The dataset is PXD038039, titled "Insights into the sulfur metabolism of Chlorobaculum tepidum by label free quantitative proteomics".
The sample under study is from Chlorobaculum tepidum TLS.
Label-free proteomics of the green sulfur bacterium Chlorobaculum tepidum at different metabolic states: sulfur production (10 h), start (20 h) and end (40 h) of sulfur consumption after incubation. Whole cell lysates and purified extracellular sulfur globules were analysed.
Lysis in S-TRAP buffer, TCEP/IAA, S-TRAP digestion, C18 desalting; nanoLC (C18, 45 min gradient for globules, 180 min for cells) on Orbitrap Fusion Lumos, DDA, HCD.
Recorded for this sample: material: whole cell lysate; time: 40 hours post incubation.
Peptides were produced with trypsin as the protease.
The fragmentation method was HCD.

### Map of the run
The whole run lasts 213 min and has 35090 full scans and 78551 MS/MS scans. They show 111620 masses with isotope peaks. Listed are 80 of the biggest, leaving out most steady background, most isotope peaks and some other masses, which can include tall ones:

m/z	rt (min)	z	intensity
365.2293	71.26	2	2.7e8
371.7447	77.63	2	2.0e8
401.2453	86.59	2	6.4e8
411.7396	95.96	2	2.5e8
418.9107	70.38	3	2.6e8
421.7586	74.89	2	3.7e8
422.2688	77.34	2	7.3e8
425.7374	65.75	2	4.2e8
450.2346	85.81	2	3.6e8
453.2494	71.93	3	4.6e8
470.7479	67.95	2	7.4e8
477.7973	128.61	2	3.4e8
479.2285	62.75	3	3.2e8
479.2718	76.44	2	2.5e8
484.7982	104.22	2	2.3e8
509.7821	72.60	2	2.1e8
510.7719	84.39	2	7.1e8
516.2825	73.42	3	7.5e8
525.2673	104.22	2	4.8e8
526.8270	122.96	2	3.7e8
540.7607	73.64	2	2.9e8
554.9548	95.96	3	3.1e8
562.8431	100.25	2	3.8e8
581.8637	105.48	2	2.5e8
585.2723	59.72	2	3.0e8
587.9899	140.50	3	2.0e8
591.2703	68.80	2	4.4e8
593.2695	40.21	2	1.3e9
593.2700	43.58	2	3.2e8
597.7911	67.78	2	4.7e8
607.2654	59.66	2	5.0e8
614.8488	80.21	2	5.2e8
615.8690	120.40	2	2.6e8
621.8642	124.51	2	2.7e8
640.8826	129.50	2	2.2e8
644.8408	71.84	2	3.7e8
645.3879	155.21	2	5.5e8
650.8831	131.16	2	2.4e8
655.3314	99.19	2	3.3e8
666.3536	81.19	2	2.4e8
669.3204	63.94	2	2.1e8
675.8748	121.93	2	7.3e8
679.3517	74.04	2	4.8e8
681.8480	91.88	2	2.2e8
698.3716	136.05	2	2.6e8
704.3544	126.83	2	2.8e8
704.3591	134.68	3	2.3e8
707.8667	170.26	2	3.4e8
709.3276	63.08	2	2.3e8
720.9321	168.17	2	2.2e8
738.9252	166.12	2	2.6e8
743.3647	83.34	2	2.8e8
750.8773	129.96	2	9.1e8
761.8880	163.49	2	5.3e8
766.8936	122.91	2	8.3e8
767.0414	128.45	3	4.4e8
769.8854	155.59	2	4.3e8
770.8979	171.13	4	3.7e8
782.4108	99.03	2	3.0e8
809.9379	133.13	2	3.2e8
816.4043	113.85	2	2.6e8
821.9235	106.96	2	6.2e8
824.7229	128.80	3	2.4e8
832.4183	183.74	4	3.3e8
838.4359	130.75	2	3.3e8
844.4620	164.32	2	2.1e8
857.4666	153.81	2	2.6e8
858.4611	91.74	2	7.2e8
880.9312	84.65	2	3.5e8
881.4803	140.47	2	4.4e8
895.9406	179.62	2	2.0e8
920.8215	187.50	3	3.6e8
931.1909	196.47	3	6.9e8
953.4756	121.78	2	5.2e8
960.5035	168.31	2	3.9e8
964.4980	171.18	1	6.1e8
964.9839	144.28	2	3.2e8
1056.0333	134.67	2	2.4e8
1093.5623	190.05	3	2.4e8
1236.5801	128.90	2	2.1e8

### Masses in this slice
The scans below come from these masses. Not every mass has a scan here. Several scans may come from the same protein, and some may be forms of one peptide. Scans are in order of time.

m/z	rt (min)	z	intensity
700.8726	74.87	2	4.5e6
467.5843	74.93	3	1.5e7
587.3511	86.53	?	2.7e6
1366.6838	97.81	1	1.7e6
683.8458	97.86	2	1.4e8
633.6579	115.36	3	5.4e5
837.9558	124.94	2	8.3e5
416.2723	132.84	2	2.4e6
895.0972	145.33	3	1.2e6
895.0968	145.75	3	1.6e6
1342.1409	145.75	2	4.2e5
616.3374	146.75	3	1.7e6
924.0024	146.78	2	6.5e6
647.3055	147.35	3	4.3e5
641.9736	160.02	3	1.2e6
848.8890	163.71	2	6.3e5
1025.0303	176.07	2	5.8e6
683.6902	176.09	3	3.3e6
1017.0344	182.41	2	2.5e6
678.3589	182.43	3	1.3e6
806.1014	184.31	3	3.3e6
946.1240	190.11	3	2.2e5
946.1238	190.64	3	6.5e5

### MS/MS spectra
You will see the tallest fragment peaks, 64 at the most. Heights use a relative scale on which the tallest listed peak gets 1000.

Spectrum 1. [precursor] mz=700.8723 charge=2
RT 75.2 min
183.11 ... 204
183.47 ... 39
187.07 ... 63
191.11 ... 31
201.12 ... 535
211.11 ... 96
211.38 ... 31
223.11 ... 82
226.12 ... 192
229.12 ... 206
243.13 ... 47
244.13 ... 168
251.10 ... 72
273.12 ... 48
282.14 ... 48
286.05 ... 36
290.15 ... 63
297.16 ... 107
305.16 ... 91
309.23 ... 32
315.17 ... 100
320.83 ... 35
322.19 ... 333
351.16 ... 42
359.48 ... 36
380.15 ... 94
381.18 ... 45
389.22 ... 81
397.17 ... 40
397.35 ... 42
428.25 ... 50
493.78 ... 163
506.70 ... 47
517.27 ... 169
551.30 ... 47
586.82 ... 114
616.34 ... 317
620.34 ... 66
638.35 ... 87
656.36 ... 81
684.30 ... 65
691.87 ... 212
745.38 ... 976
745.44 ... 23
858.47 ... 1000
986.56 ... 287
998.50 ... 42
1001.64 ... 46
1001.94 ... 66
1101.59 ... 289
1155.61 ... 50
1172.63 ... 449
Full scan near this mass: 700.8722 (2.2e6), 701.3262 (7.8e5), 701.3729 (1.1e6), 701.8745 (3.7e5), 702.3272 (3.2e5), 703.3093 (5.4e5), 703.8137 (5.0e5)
Rank 1: EVADKIEVQVDR (high)
Protein: Glutamine synthetase (glnA, Q8KCK4)
Marked peaks:
internal-AD: 187.07
a2+: 201.12
b2-H2O+: 211.11
b2+: 229.12
internal-IE: 243.13
internal-DK: 244.13
y2-NH3+: 273.12
b3-H2O+: 282.14
y2+: 290.15
internal-ADK: 315.17
y3+: 389.22
b4-H2O+: 397.17
internal-ADKI: 428.25
y8++: 493.78
y4+: 517.27
y9++: 551.30
y10++: 586.82
y5+: 616.34
b6-H2O+: 638.35
b6+: 656.36
precursor-H2O++: 691.87
y6+: 745.38
y7+: 858.47
y8+: 986.56
y9+: 1101.59
y10-NH3+: 1155.61
y10+: 1172.63

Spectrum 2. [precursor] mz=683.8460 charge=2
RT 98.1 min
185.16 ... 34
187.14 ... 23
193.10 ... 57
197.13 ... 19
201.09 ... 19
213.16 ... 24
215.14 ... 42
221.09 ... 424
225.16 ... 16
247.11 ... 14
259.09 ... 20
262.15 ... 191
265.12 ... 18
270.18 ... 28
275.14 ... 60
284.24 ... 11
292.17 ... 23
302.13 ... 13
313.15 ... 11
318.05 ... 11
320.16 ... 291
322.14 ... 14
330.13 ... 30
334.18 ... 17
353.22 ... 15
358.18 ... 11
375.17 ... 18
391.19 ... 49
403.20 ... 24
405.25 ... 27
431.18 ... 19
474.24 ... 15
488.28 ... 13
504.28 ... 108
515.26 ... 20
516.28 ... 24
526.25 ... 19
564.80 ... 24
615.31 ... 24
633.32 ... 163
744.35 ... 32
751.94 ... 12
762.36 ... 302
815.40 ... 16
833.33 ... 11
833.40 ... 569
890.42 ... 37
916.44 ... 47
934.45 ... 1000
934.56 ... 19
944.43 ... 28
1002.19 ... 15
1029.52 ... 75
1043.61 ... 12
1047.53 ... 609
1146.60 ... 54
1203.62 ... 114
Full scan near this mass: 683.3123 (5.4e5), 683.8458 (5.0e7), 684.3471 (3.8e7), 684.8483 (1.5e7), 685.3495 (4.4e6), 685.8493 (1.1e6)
Rank 1: YGVLTAEEIESR (high)
Protein: Glutamine synthetase (glnA, Q8KCK4)
Marked peaks:
internal-VL-CO: 185.16
internal-LT-CO: 187.14
a2+: 193.10
internal-LT-H2O: 197.13
internal-AE: 201.09
internal-VL: 213.16
internal-LT: 215.14
b2+: 221.09
internal-EE: 259.09
y2+: 262.15
internal-GVL: 270.18
a3+: 292.17
internal-TAE: 302.13
b3+: 320.16
internal-AEE: 330.13
y3+: 391.19
internal-TAEE: 431.18
y4+: 504.28
y9-H2O++: 515.26
b5-H2O+: 516.28
y10-H2O++: 564.80
y5-H2O+: 615.31
y5+: 633.32
y6-H2O+: 744.35
y6+: 762.36
y7-H2O+: 815.40
y7+: 833.40
y8-H2O+: 916.44
y8+: 934.45
y9-H2O+: 1029.52
y9+: 1047.53
y10+: 1146.60
y11+: 1203.62

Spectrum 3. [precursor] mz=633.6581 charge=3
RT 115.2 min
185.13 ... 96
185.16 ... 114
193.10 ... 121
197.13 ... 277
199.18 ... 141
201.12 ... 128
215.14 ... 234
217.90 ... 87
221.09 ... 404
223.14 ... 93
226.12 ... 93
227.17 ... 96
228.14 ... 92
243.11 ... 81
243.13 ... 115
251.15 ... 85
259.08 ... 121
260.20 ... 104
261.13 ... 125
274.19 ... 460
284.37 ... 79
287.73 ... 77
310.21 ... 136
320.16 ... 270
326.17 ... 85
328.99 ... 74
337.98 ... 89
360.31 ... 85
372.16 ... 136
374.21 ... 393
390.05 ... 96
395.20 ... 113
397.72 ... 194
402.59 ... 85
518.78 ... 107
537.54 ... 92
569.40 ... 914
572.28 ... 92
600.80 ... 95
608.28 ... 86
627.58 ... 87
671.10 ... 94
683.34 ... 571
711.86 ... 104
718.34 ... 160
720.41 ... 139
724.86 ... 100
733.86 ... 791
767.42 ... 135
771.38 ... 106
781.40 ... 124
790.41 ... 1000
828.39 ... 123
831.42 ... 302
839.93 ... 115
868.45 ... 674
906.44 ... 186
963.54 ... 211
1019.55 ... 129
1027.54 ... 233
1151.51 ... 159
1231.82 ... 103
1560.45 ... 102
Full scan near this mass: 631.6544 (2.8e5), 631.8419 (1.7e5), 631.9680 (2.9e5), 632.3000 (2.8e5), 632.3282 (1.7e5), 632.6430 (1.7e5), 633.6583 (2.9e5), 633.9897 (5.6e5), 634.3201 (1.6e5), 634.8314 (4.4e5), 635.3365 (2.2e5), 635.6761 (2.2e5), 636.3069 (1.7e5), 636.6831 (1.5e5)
Rank 1: YGVLTAEEIESRYNVR (high)
Protein: Glutamine synthetase (glnA, Q8KCK4)
Marked peaks:
a2+: 193.10
internal-LT-H2O: 197.13
internal-LT: 215.14
b2+: 221.09
internal-EI: 243.13
y2+: 274.19
b3+: 320.16
y6++: 397.72
y8++: 518.78
y11++: 683.34
y12-H2O++: 724.86
y12++: 733.86
y13-H2O++: 781.40
y13++: 790.41
y14++: 839.93
y15++: 868.45
y7-NH3+: 906.44

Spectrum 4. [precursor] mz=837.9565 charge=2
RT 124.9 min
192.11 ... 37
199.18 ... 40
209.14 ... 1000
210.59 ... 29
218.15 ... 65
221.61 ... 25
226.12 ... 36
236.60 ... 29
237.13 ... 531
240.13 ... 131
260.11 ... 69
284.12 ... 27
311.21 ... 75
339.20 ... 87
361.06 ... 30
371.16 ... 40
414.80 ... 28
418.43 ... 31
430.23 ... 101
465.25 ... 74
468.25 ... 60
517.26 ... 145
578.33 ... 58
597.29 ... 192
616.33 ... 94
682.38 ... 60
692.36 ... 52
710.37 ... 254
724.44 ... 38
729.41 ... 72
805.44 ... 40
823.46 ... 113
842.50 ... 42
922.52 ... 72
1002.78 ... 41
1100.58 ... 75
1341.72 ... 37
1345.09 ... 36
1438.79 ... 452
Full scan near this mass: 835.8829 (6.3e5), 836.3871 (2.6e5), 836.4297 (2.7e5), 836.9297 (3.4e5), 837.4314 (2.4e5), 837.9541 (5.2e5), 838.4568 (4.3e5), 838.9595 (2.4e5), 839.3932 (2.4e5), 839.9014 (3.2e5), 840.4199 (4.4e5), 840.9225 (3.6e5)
Rank 1: HVPAAVEEIIVSPDAK (high)
Protein: Es1 family protein (CT1680, Q8KBV2)
Marked peaks:
a2+: 209.14
y2+: 218.15
b2+: 237.13
internal-PAA: 240.13
internal-PDA: 284.12
internal-VPAA: 339.20
internal-SPDA: 371.16
y4+: 430.23
internal-PAAVE: 468.25
y5+: 517.26
internal-PAAVEE: 597.29
y6+: 616.33
y7+: 729.41
y8+: 842.50
y10+: 1100.58
y13+: 1341.72
y14+: 1438.79

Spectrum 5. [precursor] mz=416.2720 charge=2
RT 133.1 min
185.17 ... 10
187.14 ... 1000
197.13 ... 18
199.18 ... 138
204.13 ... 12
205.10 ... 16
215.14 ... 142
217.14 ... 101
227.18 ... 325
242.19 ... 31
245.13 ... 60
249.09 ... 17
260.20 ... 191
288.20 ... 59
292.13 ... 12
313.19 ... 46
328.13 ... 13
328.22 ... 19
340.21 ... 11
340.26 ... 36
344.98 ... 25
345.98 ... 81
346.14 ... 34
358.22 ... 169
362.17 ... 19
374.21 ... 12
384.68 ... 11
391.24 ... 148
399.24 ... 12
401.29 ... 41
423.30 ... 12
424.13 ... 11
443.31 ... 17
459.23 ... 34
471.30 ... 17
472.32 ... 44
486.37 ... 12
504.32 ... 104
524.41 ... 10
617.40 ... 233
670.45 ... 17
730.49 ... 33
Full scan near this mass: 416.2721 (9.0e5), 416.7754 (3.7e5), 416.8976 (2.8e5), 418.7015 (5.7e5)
Rank 1: TLLLMIK (high)
Protein: Glutamine synthetase (glnA, Q8KCK4)
Marked peaks:
a2+: 187.14
b2-H2O+: 197.13
internal-LL-CO: 199.18
b2+: 215.14
internal-LM-CO: 217.14
internal-LL: 227.18
y2-H2O+: 242.19
internal-LM: 245.13
y2+: 260.20
b3+: 328.22
internal-LLL: 340.26
internal-LLM: 358.22
y3-NH3+: 374.21
y3+: 391.24
b4-H2O+: 423.30
internal-LLLM: 471.30
y4+: 504.32
y5+: 617.40
y6+: 730.49

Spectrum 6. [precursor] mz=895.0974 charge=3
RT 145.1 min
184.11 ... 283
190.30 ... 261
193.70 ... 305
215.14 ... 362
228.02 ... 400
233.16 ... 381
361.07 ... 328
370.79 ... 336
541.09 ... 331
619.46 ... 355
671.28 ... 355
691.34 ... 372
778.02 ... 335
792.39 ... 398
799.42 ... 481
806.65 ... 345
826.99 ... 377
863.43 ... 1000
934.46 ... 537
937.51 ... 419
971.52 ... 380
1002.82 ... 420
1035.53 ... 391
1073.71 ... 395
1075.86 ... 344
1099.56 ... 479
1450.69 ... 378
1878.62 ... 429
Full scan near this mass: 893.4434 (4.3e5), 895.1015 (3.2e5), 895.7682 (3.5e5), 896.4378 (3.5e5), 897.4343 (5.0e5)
Rank 1: LFGSEGVEVTIGSDEQTAADIAAM[+15.9949]GAK (low)
Protein: Es1 family protein (CT1680, Q8KBV2), if the peptide is right
Marked peaks:
a2+: 233.16
y8+: 792.39
y9+: 863.43
y10+: 934.46
y11-CH4SO+: 971.52
y11+: 1035.53

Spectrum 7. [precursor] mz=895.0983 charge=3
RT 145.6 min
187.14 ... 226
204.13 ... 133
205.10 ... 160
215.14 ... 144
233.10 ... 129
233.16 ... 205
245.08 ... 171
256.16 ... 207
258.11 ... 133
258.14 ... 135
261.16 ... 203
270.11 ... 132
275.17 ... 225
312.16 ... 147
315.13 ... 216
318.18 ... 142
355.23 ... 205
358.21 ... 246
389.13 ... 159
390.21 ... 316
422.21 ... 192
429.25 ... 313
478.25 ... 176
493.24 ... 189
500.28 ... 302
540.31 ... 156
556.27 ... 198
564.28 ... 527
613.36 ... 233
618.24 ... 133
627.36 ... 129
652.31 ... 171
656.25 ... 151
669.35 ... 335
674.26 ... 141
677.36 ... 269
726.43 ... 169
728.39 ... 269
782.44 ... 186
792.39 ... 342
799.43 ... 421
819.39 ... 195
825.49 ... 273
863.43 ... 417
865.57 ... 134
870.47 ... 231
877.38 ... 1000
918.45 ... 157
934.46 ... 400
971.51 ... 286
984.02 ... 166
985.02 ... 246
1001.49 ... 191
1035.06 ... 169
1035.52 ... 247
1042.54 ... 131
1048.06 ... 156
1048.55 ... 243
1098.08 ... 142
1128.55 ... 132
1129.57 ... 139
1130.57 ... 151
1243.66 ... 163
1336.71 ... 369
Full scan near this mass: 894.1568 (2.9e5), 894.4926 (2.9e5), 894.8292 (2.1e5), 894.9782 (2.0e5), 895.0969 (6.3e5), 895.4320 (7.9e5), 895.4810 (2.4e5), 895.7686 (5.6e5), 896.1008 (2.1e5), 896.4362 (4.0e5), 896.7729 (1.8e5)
Rank 1: LFGSEGVEVTIGSDEQTAADIAAM[+15.9949]GAK (high)
Protein: Es1 family protein (CT1680, Q8KBV2)
Marked peaks:
a2+: 233.16
internal-IAA: 256.16
internal-AAD: 258.11
y3-NH3+: 258.14
b2+: 261.16
y3+: 275.17
b3+: 318.18
y4-CH4SO+: 358.21
internal-GSDE: 389.13
y4+: 422.21
y5-CH4SO+: 429.25
y5+: 493.24
y6-CH4SO+: 500.28
y6+: 564.28
y7-CH4SO+: 613.36
y7+: 677.36
y8-CH4SO+: 728.39
y8+: 792.39
y9-CH4SO+: 799.43
b8+: 819.39
y9+: 863.43
y10-CH4SO+: 870.47
b9+: 918.45
y10+: 934.46
y11-CH4SO+: 971.51
b10-H2O+: 1001.49
y11+: 1035.52

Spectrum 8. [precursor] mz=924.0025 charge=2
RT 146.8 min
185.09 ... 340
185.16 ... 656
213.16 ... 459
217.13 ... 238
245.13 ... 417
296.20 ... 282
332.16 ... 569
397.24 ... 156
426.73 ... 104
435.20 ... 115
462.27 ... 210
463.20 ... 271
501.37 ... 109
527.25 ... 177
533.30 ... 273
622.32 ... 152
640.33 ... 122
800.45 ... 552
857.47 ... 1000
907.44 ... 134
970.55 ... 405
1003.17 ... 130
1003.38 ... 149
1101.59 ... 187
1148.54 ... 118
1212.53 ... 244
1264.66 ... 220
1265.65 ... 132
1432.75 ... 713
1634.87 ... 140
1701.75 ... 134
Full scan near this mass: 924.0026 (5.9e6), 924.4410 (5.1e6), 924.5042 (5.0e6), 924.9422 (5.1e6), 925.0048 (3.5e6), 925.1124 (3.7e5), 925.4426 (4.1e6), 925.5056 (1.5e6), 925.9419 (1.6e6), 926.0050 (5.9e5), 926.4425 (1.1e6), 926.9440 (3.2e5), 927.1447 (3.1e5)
Rank 1: IVTTPAYMLGPGISDIAK (fairly high)
Protein: Es1 family protein (CT1680, Q8KBV2)
Marked peaks:
a2+: 185.16
b2+: 213.16
b3-H2O+: 296.20
internal-PAY: 332.16
b4-H2O+: 397.24
internal-PAYM: 463.20
y5+: 533.30
y8+: 800.45
y9+: 857.47
y10+: 970.55
y11+: 1101.59
y12+: 1264.66
y14+: 1432.75
y16+: 1634.87

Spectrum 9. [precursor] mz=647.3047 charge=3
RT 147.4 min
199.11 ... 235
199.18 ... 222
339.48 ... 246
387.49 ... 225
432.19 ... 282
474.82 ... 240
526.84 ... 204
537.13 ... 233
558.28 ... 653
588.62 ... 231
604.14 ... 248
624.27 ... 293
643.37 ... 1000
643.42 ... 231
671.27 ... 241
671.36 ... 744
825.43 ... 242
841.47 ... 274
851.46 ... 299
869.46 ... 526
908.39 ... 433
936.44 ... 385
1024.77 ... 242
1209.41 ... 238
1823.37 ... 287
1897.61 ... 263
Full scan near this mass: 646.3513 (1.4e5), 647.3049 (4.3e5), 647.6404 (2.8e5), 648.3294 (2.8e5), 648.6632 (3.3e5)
Rank 1: SRWQLPTYSEM[+15.9949]LFEH (fairly high)
Protein: Glutamine synthetase (glnA, Q8KCK4)
Marked peaks:
y3+: 432.19
b4+: 558.28
a5+: 643.37
b5+: 671.36
a7+: 841.47
b7-H2O+: 851.46
b7+: 869.46
y7+: 908.39

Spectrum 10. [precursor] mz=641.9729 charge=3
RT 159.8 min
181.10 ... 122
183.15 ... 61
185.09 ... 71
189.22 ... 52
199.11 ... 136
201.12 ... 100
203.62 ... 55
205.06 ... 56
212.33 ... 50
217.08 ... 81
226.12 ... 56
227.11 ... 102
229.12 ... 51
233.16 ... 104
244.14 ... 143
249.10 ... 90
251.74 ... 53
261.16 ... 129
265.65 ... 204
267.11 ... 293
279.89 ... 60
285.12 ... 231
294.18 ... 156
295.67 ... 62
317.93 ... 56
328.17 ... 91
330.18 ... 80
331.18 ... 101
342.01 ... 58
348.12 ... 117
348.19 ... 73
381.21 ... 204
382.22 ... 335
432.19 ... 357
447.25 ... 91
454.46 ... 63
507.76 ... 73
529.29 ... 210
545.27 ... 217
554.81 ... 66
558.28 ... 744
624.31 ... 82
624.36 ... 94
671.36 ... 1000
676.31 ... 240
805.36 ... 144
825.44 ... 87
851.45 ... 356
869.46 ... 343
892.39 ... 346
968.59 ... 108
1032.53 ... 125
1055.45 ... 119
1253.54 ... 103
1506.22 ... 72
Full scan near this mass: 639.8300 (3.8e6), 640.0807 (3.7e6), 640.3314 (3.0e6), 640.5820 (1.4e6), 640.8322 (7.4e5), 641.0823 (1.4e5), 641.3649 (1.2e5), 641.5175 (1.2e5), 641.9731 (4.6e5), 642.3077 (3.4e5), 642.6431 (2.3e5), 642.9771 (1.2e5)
Against scan 9, the neutral mass is about 16.00 Da lighter. The peaks in common include that scan's b4+, b5+, b7+ and y3+. Moved by the same mass: that scan's y7+ to 892.39.
Rank 1: SRWQLPTYSEMLFEH (high)
Protein: Glutamine synthetase (glnA, Q8KCK4)
Marked peaks:
internal-PT-H2O: 181.10
internal-PT: 199.11
internal-SE: 217.08
b2-NH3+: 227.11
internal-LF-CO: 233.16
b2+: 244.14
internal-LF: 261.16
y2-H2O+: 267.11
y2+: 285.12
internal-SEM: 348.12
y3+: 432.19
b8-H2O++: 507.76
y4+: 545.27
b4+: 558.28
b5+: 671.36
y5+: 676.31
y6+: 805.36
b7-H2O+: 851.45
b7+: 869.46
y7+: 892.39
b8+: 1032.53
y8+: 1055.45
y10+: 1253.54

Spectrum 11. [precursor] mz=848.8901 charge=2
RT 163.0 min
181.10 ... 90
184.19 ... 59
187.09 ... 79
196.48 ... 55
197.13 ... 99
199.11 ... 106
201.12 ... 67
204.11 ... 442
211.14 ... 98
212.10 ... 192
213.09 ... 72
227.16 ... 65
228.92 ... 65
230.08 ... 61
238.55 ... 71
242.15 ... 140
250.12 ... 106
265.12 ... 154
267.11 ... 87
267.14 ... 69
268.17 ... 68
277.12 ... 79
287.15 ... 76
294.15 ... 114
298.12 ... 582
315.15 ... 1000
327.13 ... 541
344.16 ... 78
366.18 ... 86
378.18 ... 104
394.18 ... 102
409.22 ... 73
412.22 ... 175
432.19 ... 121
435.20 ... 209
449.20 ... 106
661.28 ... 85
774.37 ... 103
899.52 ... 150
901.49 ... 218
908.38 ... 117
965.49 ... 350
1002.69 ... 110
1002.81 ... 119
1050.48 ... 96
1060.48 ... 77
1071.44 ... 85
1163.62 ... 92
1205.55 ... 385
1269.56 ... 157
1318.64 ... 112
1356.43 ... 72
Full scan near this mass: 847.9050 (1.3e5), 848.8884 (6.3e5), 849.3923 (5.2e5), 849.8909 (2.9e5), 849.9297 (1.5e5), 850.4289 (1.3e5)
Against scan 9, the neutral mass is about 243.13 Da lighter. Shared peaks include that scan's y3+ and y7+. Shifted by that mass: scan 9's b4+ to 315.15 (b2+ here).
Rank 1: WQLPTYSEM[+15.9949]LFEH (fairly high)
Protein: Glutamine synthetase (glnA, Q8KCK4)
Marked peaks:
y2-H2O+: 267.11
a2+: 287.15
b2-NH3+: 298.12
b2+: 315.15
y3+: 432.19
internal-PTYS: 449.20
y7+: 908.38
y8+: 1071.44
y10-CH4SO+: 1205.55
y10+: 1269.56
y11-CH4SO+: 1318.64

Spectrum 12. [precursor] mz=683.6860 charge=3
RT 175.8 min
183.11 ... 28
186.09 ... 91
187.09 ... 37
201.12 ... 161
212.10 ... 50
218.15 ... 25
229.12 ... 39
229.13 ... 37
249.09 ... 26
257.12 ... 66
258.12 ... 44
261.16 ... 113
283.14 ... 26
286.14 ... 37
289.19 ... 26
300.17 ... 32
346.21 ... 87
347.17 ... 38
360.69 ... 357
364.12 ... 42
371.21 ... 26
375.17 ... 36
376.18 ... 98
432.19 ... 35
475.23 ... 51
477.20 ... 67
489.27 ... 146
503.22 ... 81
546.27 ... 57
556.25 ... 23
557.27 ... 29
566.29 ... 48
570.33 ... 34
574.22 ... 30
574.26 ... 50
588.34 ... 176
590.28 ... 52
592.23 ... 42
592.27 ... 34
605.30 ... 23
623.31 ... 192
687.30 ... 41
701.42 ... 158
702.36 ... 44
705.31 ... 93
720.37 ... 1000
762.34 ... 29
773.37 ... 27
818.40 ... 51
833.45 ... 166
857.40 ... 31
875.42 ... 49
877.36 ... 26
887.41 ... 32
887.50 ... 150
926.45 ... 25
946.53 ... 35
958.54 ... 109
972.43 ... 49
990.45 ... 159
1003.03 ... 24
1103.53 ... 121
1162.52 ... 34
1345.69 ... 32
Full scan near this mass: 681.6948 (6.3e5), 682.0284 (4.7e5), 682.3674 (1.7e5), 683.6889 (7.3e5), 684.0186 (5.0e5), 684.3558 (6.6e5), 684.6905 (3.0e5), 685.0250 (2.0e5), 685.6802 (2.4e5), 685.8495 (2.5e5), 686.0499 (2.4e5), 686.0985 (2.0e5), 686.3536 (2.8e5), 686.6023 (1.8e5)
Rank 1: DIDTM[+15.9949]ILDGLIIPGGYGAAK (fairly high)
Protein: Es1 family protein (CT1680, Q8KBV2)
Marked peaks:
a2+: 201.12
internal-PGG: 212.10
y2+: 218.15
b2+: 229.12
internal-TM[+15.9949]: 249.09
internal-LDG: 286.14
y3+: 289.19
y4+: 346.21
y8++: 360.69
internal-DTM[+15.9949]: 364.12
internal-PGGY: 375.17
internal-PGGYG: 432.19
internal-IDTM[+15.9949]: 477.20
internal-PGGYGA: 503.22
y6+: 566.29
b5-H2O+: 574.22
b5+: 592.23
y7+: 623.31
b6-H2O+: 687.30
b6+: 705.31
y8+: 720.37
b7+: 818.40
y9+: 833.45
b9-CH4SO+: 926.45
y10+: 946.53
b9-H2O+: 972.43
b9+: 990.45
b10+: 1103.53

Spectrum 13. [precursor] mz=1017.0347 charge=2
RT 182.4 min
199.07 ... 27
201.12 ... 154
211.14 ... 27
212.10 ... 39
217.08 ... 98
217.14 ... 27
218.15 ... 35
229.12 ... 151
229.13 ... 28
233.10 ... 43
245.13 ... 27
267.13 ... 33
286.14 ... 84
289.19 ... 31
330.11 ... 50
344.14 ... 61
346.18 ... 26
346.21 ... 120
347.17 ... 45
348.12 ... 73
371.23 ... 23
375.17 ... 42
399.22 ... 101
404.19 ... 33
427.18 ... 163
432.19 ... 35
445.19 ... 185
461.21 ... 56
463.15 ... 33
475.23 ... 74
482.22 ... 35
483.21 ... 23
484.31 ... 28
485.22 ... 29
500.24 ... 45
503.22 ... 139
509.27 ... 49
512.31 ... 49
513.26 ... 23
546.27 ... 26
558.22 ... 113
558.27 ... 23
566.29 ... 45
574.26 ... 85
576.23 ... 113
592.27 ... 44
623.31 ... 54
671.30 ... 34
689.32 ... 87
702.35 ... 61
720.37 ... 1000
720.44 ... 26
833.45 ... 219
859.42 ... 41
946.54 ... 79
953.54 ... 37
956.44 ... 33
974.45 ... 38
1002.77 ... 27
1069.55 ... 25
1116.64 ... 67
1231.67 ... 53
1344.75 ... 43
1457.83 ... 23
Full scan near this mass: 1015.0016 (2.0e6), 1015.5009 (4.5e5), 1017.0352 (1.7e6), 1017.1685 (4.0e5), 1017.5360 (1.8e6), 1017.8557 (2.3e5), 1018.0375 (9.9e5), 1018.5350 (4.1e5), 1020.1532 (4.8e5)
Against scan 12, this peptide measures about 15.98 Da lighter. Recurring here: that scan's y2+, y3+, y4+, y6+, y7+, y8+, y9+ and y10+. Moved by the same mass: scan 12's b5+ to 576.23, b6+ to 689.32, b9+ to 974.45.
Rank 1: DIDTMILDGLIIPGGYGAAK (high)
Protein: Es1 family protein (CT1680, Q8KBV2)
Marked peaks:
internal-DT-H2O: 199.07
a2+: 201.12
internal-IP: 211.14
internal-PGG: 212.10
internal-DT: 217.08
internal-MI-CO: 217.14
y2+: 218.15
b2+: 229.12
internal-TM: 233.10
internal-MI: 245.13
internal-LDG: 286.14
y3+: 289.19
internal-DTM-H2O: 330.11
b3+: 344.14
internal-TMI: 346.18
y4+: 346.21
internal-DTM: 348.12
internal-PGGY: 375.17
internal-ILDG: 399.22
b4-H2O+: 427.18
internal-PGGYG: 432.19
b4+: 445.19
internal-IDTM: 461.21
internal-PGGYGA: 503.22
y5+: 509.27
b5-H2O+: 558.22
y6+: 566.29
b5+: 576.23
y7+: 623.31
b6-H2O+: 671.30
b6+: 689.32
y8+: 720.37
y9+: 833.45
y10+: 946.54
b9-H2O+: 956.44
b9+: 974.45
y12+: 1116.64
y13+: 1231.67
y14+: 1344.75
y15+: 1457.83

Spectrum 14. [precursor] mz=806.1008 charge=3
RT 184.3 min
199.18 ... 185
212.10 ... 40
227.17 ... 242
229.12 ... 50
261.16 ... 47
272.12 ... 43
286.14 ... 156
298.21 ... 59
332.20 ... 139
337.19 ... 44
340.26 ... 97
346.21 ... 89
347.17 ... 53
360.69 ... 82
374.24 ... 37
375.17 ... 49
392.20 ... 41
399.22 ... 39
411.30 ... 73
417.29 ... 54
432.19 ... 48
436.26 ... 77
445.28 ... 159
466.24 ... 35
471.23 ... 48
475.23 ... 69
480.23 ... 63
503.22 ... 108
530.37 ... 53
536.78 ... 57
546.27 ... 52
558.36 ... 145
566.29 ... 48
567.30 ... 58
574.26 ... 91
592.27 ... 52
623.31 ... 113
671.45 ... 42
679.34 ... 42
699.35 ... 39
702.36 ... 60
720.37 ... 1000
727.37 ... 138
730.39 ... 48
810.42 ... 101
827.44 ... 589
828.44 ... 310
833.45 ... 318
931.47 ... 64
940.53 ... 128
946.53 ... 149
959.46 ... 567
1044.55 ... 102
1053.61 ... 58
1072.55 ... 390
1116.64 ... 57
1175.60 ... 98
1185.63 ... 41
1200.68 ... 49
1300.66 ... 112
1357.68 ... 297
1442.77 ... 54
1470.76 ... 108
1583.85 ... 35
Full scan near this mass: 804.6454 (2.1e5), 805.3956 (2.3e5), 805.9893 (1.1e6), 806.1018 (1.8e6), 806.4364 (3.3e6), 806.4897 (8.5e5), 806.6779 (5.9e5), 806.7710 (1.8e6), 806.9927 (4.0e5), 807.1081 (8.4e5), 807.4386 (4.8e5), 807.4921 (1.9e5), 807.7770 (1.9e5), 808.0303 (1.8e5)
Compared with scan 13, the neutral mass is about 383.23 Da heavier. Shared peaks include scan 13's y4+, y6+, y7+, y8+, y9+, y10+ and y12+. Shifted by that mass: that scan's b3+ to 727.37 (b6+ here), b5+ to 959.46 (b8+ here), b6+ to 1072.55 (b9+ here), b9+ to 1357.68 (b12+ here).
Rank 1: NLRDIDTMILDGLIIPGGYGAAK (high)
Protein: Es1 family protein (CT1680, Q8KBV2)
Marked peaks:
internal-PGG: 212.10
internal-DI: 229.12
internal-LDG: 286.14
y4+: 346.21
y8++: 360.69
internal-PGGY: 375.17
internal-ILDG: 399.22
internal-PGGYG: 432.19
b8-H2O++: 471.23
b8++: 480.23
internal-PGGYGA: 503.22
b9++: 536.78
y6+: 566.29
y7+: 623.31
b12++: 679.34
y8+: 720.37
b6+: 727.37
b7-H2O+: 810.42
y9+: 833.45
a8+: 931.47
y10+: 946.53
b8+: 959.46
a9+: 1044.55
b9+: 1072.55
y12+: 1116.64
b10+: 1185.63
b11+: 1300.66
b12+: 1357.68
a13+: 1442.77
b13+: 1470.76
b14+: 1583.85
Likely interfering peptide: LILAFILPPAAVMNK [z=2] - b2+ 227.17, b3+ 340.26, y3+ 392.20, b4+ 411.30, b5+ 558.36, b6+ 671.45, y7+ 730.39, y8+ 827.44, y9+ 940.53, y10+ 1053.61, y11+ 1200.68

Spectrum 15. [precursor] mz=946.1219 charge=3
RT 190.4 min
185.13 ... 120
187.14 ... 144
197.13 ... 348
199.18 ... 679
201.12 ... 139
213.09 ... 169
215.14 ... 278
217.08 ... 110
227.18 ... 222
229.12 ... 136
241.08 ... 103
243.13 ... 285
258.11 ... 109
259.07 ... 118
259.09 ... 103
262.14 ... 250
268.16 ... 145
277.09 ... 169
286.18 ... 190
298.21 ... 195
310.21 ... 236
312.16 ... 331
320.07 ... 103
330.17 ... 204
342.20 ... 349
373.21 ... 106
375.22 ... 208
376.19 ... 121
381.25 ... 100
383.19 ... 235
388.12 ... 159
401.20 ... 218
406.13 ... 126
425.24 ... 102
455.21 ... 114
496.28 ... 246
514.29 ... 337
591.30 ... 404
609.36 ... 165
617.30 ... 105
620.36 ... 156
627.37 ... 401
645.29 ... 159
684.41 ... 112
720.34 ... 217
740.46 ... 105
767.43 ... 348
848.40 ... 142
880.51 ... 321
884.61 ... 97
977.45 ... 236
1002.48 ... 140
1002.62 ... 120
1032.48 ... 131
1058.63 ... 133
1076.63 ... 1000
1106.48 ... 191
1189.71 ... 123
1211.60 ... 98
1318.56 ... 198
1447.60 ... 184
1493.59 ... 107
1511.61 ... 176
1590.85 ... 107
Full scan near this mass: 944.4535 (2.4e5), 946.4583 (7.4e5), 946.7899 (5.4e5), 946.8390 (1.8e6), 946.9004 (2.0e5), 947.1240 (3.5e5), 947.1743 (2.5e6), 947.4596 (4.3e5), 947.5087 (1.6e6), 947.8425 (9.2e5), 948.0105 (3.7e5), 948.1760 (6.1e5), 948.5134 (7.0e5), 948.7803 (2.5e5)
Rank 1: LIDLTAILEETIEEM[+15.9949]EEQESELDK (high)
Protein: Glutamine synthetase (glnA, Q8KCK4)
Marked peaks:
a2+: 199.18
b2+: 227.18
y2+: 262.14
internal-LTA-H2O: 268.16
internal-LTA: 286.18
internal-AIL: 298.21
internal-DLT-H2O: 312.16
internal-DLT: 330.17
b3+: 342.20
y3+: 375.22
internal-EEM[+15.9949]-H2O: 388.12
internal-DLTA: 401.20
internal-EEM[+15.9949]: 406.13
y5+: 591.30
b6-H2O+: 609.36
b6+: 627.37
y6+: 720.34
b7+: 740.46
y7+: 848.40
y8+: 977.45
y9+: 1106.48
y11-CH4SO+: 1318.56
y12-CH4SO+: 1447.60
y12-H2O+: 1493.59
y12+: 1511.61
Likely interfering peptide: AFTDNLQNQLGNIGYIPVIFTSALTK [z=3] - y6+ 620.36, y7+ 767.43, y8+ 880.51, b9+ 1032.48, y10+ 1076.63

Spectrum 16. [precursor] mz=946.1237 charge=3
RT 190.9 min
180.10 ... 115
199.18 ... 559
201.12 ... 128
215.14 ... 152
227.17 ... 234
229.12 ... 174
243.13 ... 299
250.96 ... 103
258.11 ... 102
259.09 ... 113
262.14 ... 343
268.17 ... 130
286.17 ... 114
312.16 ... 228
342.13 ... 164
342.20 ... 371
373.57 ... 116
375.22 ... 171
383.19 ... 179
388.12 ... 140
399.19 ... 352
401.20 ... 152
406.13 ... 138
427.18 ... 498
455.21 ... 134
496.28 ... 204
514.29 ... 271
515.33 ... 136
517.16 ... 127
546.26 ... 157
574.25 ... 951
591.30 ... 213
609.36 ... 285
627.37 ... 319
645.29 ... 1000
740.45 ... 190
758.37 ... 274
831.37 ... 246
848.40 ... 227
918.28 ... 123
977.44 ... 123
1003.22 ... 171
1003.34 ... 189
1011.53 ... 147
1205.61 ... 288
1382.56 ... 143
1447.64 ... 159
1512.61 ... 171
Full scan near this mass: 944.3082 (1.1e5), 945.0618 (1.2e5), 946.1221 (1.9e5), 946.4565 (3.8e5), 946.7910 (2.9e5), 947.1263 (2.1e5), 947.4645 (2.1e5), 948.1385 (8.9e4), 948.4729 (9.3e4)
Same precursor as scan 15. The peaks in common include that scan's b3+, b6+, b7+, y2+, y3+, y5+, y7+ and y8+.
Rank 1: LIDLTAILEETIEEM[+15.9949]EEQESELDK (fairly high)
Protein: Glutamine synthetase (glnA, Q8KCK4)
Marked peaks:
a2+: 199.18
b2+: 227.17
y2+: 262.14
internal-LTA-H2O: 268.17
internal-LTA: 286.17
b3+: 342.20
y3+: 375.22
internal-EEM[+15.9949]-H2O: 388.12
internal-DLTA: 401.20
internal-EEM[+15.9949]: 406.13
y5+: 591.30
b6-H2O+: 609.36
b6+: 627.37
b7+: 740.45
y7-NH3+: 831.37
y7+: 848.40
y8+: 977.44
y11+: 1382.56

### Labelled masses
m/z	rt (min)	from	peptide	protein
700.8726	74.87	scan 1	EVADKIEVQVDR	glnA
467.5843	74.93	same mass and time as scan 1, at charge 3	EVADKIEVQVDR	glnA
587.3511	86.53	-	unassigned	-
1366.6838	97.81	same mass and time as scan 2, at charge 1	YGVLTAEEIESR	glnA
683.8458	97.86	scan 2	YGVLTAEEIESR	glnA
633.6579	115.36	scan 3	YGVLTAEEIESRYNVR	glnA
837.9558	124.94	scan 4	HVPAAVEEIIVSPDAK	Es1 family protein (Q8KBV2)
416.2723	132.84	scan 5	TLLLMIK	glnA
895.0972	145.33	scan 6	LFGSEGVEVTIGSDEQTAADIAAM[+15.9949]GAK (uncertain)	Es1 family protein (Q8KBV2), if the peptide is right
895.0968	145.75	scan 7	LFGSEGVEVTIGSDEQTAADIAAM[+15.9949]GAK	Es1 family protein (Q8KBV2)
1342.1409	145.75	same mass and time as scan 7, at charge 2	LFGSEGVEVTIGSDEQTAADIAAM[+15.9949]GAK	Es1 family protein (Q8KBV2)
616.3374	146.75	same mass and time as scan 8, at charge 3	IVTTPAYMLGPGISDIAK	Es1 family protein (Q8KBV2)
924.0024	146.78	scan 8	IVTTPAYMLGPGISDIAK	Es1 family protein (Q8KBV2)
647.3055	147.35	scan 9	SRWQLPTYSEM[+15.9949]LFEH	glnA
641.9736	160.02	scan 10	SRWQLPTYSEMLFEH	glnA
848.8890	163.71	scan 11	WQLPTYSEM[+15.9949]LFEH	glnA
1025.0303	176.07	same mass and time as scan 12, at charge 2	DIDTM[+15.9949]ILDGLIIPGGYGAAK	Es1 family protein (Q8KBV2)
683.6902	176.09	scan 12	DIDTM[+15.9949]ILDGLIIPGGYGAAK	Es1 family protein (Q8KBV2)
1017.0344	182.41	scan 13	DIDTMILDGLIIPGGYGAAK	Es1 family protein (Q8KBV2)
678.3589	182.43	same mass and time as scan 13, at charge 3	DIDTMILDGLIIPGGYGAAK	Es1 family protein (Q8KBV2)
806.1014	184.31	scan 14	NLRDIDTMILDGLIIPGGYGAAK	Es1 family protein (Q8KBV2)
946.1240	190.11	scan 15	LIDLTAILEETIEEM[+15.9949]EEQESELDK	glnA
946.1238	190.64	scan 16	LIDLTAILEETIEEM[+15.9949]EEQESELDK	glnA

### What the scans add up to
- Scans 1, 2, 3, 5, 9, 10, 11, 15 and 16: 7 peptides of Glutamine synthetase (glnA, Q8KCK4). These scans cover residues 561-576, 590-596, 648-671 and 688-714 of its 714 residues.
- Scans 4, 7, 8, 12, 13 and 14: 5 peptides of Es1 family protein (CT1680, Q8KBV2). These scans cover residues 78-100 and 145-205 of its 218 residues. Scan 6 may belong here too.